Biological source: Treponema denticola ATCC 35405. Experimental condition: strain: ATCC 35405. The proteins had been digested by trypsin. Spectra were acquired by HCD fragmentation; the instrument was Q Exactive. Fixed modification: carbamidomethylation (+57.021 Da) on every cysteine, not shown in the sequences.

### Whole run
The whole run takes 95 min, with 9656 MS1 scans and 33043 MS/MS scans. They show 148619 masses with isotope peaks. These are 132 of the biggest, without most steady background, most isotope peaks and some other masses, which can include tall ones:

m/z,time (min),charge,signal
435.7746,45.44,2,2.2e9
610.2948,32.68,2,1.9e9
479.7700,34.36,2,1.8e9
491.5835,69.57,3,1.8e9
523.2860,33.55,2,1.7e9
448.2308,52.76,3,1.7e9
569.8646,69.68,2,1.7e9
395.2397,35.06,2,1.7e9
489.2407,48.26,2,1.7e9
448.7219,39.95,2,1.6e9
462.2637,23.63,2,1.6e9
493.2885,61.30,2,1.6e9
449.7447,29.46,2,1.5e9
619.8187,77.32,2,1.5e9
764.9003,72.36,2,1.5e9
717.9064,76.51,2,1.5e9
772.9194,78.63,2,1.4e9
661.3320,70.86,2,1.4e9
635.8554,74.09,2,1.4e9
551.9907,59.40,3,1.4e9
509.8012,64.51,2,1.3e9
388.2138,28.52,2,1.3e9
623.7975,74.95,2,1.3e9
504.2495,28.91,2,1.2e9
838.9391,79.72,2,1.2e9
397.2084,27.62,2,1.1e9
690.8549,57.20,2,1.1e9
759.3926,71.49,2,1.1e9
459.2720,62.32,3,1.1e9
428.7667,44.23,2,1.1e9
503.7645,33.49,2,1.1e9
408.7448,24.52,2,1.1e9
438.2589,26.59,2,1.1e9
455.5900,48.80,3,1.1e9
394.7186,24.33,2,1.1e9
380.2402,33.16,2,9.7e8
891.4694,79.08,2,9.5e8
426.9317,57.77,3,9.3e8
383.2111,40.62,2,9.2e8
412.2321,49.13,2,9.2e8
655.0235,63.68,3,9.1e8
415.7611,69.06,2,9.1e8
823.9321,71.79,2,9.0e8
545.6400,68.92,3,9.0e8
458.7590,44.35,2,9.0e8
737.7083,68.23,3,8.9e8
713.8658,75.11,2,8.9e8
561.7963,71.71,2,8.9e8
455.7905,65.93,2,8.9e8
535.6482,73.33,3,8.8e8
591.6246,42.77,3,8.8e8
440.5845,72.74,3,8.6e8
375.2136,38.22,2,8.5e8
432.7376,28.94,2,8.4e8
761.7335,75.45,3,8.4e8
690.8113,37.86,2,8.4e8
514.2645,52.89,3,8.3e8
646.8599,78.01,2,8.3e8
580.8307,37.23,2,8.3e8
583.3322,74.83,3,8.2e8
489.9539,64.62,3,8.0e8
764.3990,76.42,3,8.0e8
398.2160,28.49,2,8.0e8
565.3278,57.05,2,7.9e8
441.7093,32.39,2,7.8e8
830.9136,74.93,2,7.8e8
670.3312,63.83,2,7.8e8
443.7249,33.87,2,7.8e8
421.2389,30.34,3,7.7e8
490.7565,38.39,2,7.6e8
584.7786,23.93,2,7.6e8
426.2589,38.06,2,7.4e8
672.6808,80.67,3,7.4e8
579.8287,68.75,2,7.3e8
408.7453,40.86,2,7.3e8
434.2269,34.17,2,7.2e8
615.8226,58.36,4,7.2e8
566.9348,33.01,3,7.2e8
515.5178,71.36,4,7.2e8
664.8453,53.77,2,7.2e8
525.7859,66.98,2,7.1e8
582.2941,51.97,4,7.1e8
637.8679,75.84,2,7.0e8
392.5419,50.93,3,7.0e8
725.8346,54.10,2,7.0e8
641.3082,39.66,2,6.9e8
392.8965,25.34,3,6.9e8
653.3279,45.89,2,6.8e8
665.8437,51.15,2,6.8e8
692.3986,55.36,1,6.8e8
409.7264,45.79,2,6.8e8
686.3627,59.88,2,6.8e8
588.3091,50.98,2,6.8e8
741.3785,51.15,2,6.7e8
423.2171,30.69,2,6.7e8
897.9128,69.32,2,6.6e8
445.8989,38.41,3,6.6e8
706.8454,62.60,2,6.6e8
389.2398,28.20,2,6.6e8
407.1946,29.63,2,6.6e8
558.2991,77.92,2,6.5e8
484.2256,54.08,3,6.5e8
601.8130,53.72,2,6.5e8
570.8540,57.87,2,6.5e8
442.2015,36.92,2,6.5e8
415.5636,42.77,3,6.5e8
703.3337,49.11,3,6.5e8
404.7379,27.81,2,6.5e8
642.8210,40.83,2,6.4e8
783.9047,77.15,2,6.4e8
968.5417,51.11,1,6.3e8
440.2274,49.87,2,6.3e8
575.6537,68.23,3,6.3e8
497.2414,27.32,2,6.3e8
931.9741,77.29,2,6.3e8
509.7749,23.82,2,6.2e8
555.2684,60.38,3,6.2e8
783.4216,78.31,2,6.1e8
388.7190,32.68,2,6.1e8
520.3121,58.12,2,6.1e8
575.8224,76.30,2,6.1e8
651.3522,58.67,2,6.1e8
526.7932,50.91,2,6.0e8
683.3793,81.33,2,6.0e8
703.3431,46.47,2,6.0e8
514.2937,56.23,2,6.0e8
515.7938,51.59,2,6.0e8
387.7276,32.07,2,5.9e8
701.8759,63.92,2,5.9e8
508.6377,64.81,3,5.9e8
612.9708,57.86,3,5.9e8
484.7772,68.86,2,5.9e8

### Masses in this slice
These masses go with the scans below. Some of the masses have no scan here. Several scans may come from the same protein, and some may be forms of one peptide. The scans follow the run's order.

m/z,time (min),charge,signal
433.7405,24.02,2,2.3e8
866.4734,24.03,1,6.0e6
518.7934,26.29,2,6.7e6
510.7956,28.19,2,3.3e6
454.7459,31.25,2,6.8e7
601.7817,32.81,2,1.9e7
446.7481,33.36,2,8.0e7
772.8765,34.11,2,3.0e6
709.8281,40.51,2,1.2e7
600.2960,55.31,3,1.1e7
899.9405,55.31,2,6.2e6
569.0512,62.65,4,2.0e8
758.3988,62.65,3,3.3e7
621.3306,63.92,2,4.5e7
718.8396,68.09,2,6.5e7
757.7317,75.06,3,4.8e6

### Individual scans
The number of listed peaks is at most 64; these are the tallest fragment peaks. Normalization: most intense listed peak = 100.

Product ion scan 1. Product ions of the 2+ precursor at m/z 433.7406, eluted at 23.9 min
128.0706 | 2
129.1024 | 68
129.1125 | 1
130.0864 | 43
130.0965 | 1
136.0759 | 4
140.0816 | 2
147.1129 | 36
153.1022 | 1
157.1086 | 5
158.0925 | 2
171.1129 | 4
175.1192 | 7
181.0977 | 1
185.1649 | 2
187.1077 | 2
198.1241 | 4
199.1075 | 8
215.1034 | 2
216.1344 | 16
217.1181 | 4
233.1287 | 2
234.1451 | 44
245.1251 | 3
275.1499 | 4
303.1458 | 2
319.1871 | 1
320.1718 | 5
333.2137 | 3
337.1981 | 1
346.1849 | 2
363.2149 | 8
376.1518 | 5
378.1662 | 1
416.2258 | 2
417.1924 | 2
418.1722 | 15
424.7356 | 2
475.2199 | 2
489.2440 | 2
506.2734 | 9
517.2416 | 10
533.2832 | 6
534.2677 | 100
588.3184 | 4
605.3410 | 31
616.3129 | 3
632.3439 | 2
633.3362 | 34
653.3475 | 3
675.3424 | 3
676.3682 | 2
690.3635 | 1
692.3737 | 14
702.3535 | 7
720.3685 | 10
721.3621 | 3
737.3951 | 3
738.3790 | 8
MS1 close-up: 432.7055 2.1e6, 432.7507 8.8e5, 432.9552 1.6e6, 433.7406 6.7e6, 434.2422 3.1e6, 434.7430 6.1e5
Peptide candidates: {"RYDVVSK": "fairly high, 95%"}
Assignments:
147.11	y1
234.15	y2
333.21	y3
320.17	b2
534.27	b4
633.34	b5
720.37	b6
129.10	y1-H2O
130.09	y1-NH3
216.13	y2-H2O
217.12	y2-NH3
303.15	b2-NH3
417.19	b3-H2O
418.17	b3-NH3
517.24	b4-NH3
616.31	b5-NH3
702.35	b6-H2O
129.11	a1
506.27	a4
605.34	a5
692.37	a6
424.74	precursor-H2O^2
187.11	int VS
215.10	int DV
378.17	int YDV
136.08	Y immonium

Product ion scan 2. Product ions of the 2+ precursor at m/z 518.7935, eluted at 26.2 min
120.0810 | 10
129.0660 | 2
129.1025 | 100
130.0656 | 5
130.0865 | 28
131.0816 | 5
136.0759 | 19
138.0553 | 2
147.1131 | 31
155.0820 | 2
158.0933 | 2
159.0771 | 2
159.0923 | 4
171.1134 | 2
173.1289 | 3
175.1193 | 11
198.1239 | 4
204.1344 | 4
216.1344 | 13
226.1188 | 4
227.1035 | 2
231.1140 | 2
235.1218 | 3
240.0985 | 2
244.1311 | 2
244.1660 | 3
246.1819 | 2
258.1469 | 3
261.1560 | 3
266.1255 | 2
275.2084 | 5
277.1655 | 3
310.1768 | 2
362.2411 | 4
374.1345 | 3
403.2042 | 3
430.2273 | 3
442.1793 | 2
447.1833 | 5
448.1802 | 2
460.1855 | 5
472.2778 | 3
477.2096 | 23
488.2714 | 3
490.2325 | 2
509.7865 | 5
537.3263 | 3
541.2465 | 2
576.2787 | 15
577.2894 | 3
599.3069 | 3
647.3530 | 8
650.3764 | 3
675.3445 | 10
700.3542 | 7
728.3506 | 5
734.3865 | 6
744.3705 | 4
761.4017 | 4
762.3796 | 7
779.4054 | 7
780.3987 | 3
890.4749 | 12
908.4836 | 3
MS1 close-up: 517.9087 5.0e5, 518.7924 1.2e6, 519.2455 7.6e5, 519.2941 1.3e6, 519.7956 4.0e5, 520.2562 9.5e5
Peptide candidates: {"(ac)-RYDVVSKK": "medium, 80%"}
Assignments:
147.11	y1
275.21	y2
362.24	y3
477.21	b3
576.28	b4
675.34	b5
762.38	b6
890.47	b7
129.10	y1-H2O
130.09	y1-NH3
460.19	b3-NH3
744.37	b6-H2O
647.35	a5
734.39	a6
509.79	precursor-H2O^2
136.08	Y immonium

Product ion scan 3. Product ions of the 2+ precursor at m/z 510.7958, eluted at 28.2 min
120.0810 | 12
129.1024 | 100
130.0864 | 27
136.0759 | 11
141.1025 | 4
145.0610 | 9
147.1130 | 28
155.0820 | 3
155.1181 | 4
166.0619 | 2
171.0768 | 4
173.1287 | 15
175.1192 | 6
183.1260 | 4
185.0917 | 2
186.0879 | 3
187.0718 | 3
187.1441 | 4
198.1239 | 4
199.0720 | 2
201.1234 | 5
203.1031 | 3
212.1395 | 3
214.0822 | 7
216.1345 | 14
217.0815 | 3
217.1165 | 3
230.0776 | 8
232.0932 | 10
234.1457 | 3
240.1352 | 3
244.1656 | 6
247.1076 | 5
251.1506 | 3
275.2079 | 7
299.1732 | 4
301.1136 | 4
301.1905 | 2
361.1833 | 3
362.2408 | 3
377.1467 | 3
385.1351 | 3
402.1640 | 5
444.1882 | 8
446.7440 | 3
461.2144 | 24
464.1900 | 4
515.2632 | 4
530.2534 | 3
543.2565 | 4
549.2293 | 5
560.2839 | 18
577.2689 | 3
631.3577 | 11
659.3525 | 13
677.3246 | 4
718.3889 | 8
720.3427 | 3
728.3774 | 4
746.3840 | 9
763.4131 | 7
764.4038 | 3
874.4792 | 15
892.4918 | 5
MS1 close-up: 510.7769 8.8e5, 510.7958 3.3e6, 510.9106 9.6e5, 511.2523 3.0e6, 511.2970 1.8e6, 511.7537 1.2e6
Peptide candidates: {"(+26)-RYDVVSKK": "fairly high, 85%"}
Assignments:
147.11	y1
275.21	y2
362.24	y3
183.13	b1
461.21	b3
560.28	b4
659.35	b5
746.38	b6
874.48	b7
129.10	y1-H2O
130.09	y1-NH3
444.19	b3-NH3
543.26	b4-NH3
728.38	b6-H2O
631.36	a5
718.39	a6
136.08	Y immonium

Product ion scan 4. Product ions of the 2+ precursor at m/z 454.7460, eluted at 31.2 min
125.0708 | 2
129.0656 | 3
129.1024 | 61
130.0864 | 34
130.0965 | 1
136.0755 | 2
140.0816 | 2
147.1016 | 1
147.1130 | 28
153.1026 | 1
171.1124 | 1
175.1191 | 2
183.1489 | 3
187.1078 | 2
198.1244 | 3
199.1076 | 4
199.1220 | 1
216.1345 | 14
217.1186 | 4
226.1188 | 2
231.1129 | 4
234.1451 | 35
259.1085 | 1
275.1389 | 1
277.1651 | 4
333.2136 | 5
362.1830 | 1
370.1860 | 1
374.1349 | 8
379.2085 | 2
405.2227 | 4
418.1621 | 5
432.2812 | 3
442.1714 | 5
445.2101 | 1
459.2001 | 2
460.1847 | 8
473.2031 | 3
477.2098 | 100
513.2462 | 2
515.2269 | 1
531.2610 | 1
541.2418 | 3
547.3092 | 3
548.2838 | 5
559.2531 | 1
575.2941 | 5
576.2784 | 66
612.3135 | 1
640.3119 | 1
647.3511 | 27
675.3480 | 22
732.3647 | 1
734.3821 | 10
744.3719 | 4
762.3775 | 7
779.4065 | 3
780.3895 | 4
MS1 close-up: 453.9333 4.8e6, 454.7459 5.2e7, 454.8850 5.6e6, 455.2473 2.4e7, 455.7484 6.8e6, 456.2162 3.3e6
Compared with scan 1, the neutral mass is about 42.01 Da heavier. Recurring here: scan 1's y1, y2 and y3. Shifted by that mass: that scan's b2 to 362.18, b4 to 576.28, b5 to 675.35, b6 to 762.38.
Peptide candidates: {"(ac)-RYDVVSK": "fairly high, 90%"}
Assignments:
147.11	y1
234.15	y2
333.21	y3
432.28	y4
547.31	y5
199.12	b1
362.18	b2
477.21	b3
576.28	b4
675.35	b5
762.38	b6
129.10	y1-H2O
130.09	y1-NH3
216.13	y2-H2O
217.12	y2-NH3
459.20	b3-H2O
460.18	b3-NH3
559.25	b4-NH3
744.37	b6-H2O
548.28	a4
647.35	a5
734.38	a6
187.11	int VS
136.08	Y immonium

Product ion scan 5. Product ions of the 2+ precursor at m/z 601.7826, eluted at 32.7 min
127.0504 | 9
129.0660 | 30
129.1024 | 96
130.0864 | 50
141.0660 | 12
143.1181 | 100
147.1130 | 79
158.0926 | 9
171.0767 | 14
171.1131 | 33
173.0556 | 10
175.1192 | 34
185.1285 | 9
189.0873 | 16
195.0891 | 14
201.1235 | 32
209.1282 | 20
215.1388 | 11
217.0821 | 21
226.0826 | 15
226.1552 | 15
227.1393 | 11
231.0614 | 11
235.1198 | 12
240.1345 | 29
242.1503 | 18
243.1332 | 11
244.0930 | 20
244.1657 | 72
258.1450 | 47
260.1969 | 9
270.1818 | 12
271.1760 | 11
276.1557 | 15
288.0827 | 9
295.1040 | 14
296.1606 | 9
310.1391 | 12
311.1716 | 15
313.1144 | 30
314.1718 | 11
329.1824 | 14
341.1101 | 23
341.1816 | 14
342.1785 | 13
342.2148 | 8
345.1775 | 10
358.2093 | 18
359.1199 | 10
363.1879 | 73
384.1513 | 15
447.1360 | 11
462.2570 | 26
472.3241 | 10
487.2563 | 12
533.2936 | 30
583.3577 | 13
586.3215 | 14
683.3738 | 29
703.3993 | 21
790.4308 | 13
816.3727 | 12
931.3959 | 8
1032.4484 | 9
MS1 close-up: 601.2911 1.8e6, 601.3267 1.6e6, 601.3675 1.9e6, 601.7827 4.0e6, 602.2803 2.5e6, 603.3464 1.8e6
Peptide candidates: {"GITDDDVENPK": "high, 99%"}
Assignments:
147.11	y1
244.17	y2
358.21	y3
487.26	y4
586.32	y5
816.37	y7
931.40	y8
1032.45	y9
171.11	b2
129.10	y1-H2O
130.09	y1-NH3
226.16	y2-H2O
227.14	y2-NH3
341.18	y3-NH3
143.12	a2
447.14	int TDDD

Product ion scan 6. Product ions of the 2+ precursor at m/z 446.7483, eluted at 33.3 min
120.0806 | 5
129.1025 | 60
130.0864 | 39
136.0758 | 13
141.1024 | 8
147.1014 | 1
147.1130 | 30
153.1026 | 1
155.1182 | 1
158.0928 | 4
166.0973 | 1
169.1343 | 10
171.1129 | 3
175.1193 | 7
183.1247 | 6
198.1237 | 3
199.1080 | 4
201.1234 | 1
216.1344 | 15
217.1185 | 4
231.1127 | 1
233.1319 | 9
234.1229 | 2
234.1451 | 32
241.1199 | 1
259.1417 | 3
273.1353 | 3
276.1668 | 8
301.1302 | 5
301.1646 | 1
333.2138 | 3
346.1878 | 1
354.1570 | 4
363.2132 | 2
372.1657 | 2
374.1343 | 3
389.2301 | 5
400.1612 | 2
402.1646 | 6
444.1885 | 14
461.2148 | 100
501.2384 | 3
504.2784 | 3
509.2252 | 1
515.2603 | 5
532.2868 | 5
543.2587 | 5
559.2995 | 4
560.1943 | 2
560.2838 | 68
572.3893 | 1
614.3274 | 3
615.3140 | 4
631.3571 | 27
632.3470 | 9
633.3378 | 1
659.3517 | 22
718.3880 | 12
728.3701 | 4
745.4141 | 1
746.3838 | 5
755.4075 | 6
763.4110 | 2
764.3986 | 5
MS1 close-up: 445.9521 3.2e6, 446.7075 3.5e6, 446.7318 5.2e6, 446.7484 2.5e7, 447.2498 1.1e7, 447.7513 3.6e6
Relative to scan 1, the neutral mass is about 26.02 Da heavier. The peaks in common include that scan's y1, y2 and y3. Moved by the same mass: scan 1's b2 to 346.19, b4 to 560.28, b5 to 659.35, b6 to 746.38.
Peptide candidates: {"(+26)-RYDVVSK": "fairly high, 90%"}
Assignments:
147.11	y1
234.15	y2
333.21	y3
183.12	b1
346.19	b2
461.21	b3
560.28	b4
659.35	b5
746.38	b6
129.10	y1-H2O
130.09	y1-NH3
216.13	y2-H2O
217.12	y2-NH3
444.19	b3-NH3
543.26	b4-NH3
728.37	b6-H2O
532.29	a4
631.36	a5
718.39	a6
136.08	Y immonium

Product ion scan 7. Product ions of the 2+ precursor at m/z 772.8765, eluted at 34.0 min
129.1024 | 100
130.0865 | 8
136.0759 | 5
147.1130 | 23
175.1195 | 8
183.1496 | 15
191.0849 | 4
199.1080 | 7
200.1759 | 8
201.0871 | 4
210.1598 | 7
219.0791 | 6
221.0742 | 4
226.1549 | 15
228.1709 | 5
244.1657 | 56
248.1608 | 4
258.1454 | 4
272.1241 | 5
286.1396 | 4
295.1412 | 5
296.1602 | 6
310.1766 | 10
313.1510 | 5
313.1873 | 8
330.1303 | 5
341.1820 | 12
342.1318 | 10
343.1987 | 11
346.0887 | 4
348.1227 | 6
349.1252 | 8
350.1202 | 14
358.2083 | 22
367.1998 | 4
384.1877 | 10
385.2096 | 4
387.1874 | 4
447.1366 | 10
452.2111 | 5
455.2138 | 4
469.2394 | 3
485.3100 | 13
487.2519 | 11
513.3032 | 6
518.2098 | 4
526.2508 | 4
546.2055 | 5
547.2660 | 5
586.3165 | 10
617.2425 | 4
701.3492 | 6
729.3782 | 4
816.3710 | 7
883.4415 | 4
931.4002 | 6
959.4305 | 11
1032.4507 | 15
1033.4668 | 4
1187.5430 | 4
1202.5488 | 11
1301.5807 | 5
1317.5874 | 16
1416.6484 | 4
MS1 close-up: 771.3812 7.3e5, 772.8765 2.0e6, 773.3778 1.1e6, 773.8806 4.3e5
Compared with scan 5, the neutral mass is about 342.19 Da heavier. The peaks in common include that scan's y1, y2, y3, y4, y5, y7, y8 and y9. Shifted by that mass: that scan's b2 to 513.30 (b5 here).
Peptide candidates: {"KVDGITDDDVENPK": "high, 99%"}
Assignments:
147.11	y1
244.17	y2
358.21	y3
487.25	y4
586.32	y5
701.35	y6
816.37	y7
931.40	y8
1032.45	y9
1202.55	y11
1317.59	y12
1416.65	y13
228.17	b2
343.20	b3
513.30	b5
729.38	b7
959.43	b9
1187.54	b11
1301.58	b12
129.10	y1-H2O
130.09	y1-NH3
226.15	y2-H2O
341.18	y3-NH3
469.24	y4-H2O
210.16	b2-H2O
200.18	a2
485.31	a5
272.12	int VDG
286.14	int DGI
330.13	int DDV
346.09	int DDD
385.21	int VDGI
387.19	int DGIT
447.14	int TDDD

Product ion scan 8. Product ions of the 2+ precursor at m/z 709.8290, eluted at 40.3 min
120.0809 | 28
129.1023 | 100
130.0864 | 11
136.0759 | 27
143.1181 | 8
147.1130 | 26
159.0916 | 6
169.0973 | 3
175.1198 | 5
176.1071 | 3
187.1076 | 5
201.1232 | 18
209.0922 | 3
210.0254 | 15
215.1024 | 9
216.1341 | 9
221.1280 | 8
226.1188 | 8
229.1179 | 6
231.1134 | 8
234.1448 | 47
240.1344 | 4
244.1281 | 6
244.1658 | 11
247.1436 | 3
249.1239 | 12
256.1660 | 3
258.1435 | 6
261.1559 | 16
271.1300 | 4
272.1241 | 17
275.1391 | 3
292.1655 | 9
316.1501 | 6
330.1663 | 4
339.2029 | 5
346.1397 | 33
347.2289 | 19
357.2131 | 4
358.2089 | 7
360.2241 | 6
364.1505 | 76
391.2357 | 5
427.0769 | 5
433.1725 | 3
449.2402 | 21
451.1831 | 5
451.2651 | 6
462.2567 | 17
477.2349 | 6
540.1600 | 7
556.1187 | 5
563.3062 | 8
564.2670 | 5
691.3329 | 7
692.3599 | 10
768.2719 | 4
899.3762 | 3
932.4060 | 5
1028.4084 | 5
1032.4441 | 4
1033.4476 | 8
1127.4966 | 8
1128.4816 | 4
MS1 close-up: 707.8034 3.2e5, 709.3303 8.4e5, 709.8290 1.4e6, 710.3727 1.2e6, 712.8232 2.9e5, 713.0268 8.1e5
Peptide candidates: {"VDGITDDDVENPK as its M+2 isotope": "medium, 70%"}
Assignments:
147.11	y1
244.17	y2
358.21	y3
1032.44	y9
215.10	b2
272.12	b3
129.10	y1-H2O
130.09	y1-NH3
564.27	y10-H2O^2
187.11	a2
244.13	a3
1033.45	y9 isotope

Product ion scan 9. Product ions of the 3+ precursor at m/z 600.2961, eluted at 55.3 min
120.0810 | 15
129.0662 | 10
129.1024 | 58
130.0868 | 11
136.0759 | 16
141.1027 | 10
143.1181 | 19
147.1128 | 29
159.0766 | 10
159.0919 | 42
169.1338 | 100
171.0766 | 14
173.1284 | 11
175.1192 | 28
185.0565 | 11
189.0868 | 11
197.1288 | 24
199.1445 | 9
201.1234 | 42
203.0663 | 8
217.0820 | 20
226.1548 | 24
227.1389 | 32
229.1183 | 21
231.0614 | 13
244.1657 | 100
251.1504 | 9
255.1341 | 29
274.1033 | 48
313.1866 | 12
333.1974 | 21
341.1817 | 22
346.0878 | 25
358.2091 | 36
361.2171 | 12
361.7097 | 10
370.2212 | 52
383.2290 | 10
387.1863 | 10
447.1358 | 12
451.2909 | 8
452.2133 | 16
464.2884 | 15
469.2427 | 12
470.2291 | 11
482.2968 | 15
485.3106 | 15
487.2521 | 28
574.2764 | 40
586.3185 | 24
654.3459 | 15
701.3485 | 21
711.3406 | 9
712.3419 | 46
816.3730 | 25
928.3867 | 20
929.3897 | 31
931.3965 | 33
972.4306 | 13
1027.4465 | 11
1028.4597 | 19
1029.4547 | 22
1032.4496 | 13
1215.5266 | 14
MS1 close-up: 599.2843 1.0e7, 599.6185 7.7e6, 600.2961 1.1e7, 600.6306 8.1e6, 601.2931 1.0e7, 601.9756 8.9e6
Against scan 7, this peptide measures about 254.13 Da heavier. The peaks in common include that scan's y2, y3, y4, y5, y6, y7, y8 and y9. Shifted by that mass: scan 7's b2 to 482.30 (b4 here).
Peptide candidates: {"(+26)-IDKVDGITDDDVENPK": "fairly high, 85%"}
Assignments:
147.11	y1
244.17	y2
358.21	y3
487.25	y4
586.32	y5
701.35	y6
816.37	y7
931.40	y8
1032.45	y9
255.13	b2
383.23	b3
482.30	b4
654.35	b6
129.10	y1-H2O
130.09	y1-NH3
226.15	y2-H2O
341.18	y3-NH3
469.24	y4-H2O
470.23	y4-NH3
464.29	b4-H2O
227.14	a2
346.09	int DDD
387.19	int DGIT
447.14	int TDDD

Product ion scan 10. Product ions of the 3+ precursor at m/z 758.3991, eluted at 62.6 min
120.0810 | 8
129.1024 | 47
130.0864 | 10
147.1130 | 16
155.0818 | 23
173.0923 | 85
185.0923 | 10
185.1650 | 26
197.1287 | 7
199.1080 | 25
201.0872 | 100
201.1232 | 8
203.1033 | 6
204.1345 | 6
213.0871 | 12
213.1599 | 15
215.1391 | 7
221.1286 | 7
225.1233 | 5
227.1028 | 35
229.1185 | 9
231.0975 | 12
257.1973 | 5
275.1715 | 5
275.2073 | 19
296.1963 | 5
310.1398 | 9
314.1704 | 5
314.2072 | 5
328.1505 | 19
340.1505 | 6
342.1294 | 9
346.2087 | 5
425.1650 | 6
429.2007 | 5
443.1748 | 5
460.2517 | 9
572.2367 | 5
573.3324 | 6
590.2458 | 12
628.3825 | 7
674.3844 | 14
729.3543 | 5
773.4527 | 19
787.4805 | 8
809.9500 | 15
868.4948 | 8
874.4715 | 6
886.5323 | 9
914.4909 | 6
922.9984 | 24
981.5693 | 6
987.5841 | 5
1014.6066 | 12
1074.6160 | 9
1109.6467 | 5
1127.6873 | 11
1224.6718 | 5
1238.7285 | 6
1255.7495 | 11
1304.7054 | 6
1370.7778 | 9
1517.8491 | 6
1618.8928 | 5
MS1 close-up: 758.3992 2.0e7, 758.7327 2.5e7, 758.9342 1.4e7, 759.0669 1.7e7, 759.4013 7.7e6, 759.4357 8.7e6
Peptide candidates: {"AEIDPETFDQLNIRENIKK": "high, 99%"}
Assignments:
147.11	y1
275.21	y2
787.48	y6
1014.61	y8
1127.69	y9
1255.75	y10
628.38	y10^2
1370.78	y11
1517.85	y12
1618.89	y13
809.95	y13^2
874.47	y14^2
923.00	y15^2
201.09	b2
314.17	b3
429.20	b4
129.10	y1-H2O
130.09	y1-NH3
257.20	y2-H2O
1238.73	y10-NH3
914.49	y15-NH3^2
173.09	a2
185.09	int DP-CO
199.11	int PE-CO
201.12	int ID-CO
203.10	int ET-CO
213.09	int DP
227.10	int PE
229.12	int ID
231.10	int ET
310.14	int PET-H2O
328.15	int PET
342.13	int DPE
443.17	int DPET
590.25	int PETFD
120.08	F immonium
Apparently also in the isolation window: LVTESTIVTLNAAGK (2+), giving y2 204.13, b2 213.16, y3 275.17, b3 314.21, y4 346.21, y5 460.25, y6 573.33, y7 674.38, y8 773.45, y9 886.53, y10 987.58, y11 1074.62, y13 1304.71

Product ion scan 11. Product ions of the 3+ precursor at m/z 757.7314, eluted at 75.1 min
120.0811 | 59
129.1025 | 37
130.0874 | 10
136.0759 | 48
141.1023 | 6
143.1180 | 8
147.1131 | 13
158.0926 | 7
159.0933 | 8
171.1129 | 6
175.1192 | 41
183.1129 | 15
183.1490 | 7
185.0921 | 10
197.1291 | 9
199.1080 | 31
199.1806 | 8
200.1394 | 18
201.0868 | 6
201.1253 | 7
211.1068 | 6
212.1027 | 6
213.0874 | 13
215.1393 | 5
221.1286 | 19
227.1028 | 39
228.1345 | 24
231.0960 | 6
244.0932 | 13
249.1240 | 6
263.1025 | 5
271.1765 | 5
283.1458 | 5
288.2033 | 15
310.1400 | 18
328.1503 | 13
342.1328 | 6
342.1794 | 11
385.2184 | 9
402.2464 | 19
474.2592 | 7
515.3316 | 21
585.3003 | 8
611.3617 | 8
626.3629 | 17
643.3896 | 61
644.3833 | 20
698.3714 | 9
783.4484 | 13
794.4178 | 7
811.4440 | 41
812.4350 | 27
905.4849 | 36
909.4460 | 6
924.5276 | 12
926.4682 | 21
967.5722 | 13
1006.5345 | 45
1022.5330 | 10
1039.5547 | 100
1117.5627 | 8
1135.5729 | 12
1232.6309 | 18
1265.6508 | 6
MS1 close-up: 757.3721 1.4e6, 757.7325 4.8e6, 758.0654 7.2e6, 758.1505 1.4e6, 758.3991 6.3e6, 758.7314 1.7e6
Peptide candidates: {"INNLRAEIDPETFDQLNIR": "high, 99%"}
Assignments:
175.12	y1
288.20	y2
402.25	y3
515.33	y4
643.39	y5
905.48	y7
1006.53	y8
1135.57	y9
1232.63	y10
1022.53	y17^2
228.13	b2
342.18	b3
611.36	b5
811.44	b7
924.53	b8
1039.55	b9
1265.65	b11
158.09	y1-NH3
271.18	y2-NH3
385.22	y3-NH3
626.36	y5-NH3
1117.56	y9-H2O
211.11	b2-NH3
794.42	b7-NH3
926.47	b16-H2O^2
200.14	a2
783.45	a7
185.09	int DP-CO
199.11	int PE-CO
201.09	int AE
213.09	int DP
221.13	int TF-CO
227.10	int PE
231.10	int ET
244.09	int DQ
249.12	int TF
263.10	int FD
310.14	int PET-H2O
328.15	int PET
342.13	int DPE
120.08	F immonium

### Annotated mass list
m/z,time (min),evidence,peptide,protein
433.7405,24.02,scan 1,RYDVVSK,cfpA
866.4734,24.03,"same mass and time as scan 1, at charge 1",RYDVVSK,cfpA
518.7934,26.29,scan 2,(ac)-RYDVVSKK (uncertain),"cfpA, if the peptide is right"
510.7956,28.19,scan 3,(+26)-RYDVVSKK,cfpA
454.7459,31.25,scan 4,(ac)-RYDVVSK,cfpA
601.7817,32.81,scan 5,GITDDDVENPK,cfpA
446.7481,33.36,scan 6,(+26)-RYDVVSK,cfpA
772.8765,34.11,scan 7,KVDGITDDDVENPK,cfpA
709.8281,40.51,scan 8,VDGITDDDVENPK as its M+2 isotope (uncertain),"cfpA, if the peptide is right"
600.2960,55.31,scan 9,(+26)-IDKVDGITDDDVENPK,cfpA
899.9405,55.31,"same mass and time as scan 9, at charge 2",(+26)-IDKVDGITDDDVENPK,cfpA
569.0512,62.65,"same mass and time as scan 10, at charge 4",AEIDPETFDQLNIRENIKK,cfpA
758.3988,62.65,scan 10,AEIDPETFDQLNIRENIKK,cfpA
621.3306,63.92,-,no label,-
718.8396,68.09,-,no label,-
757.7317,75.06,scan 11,INNLRAEIDPETFDQLNIR,cfpA

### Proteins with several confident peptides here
- Scans 1, 3, 4, 5, 6, 7, 9, 10 and 11: 7 peptides of Cytoplasmic filament protein A (cfpA, Q73PF7). These scans cover residues 273-288, 291-298 and 303-326 of its 682 residues. Scans 2 and 8 may belong here too.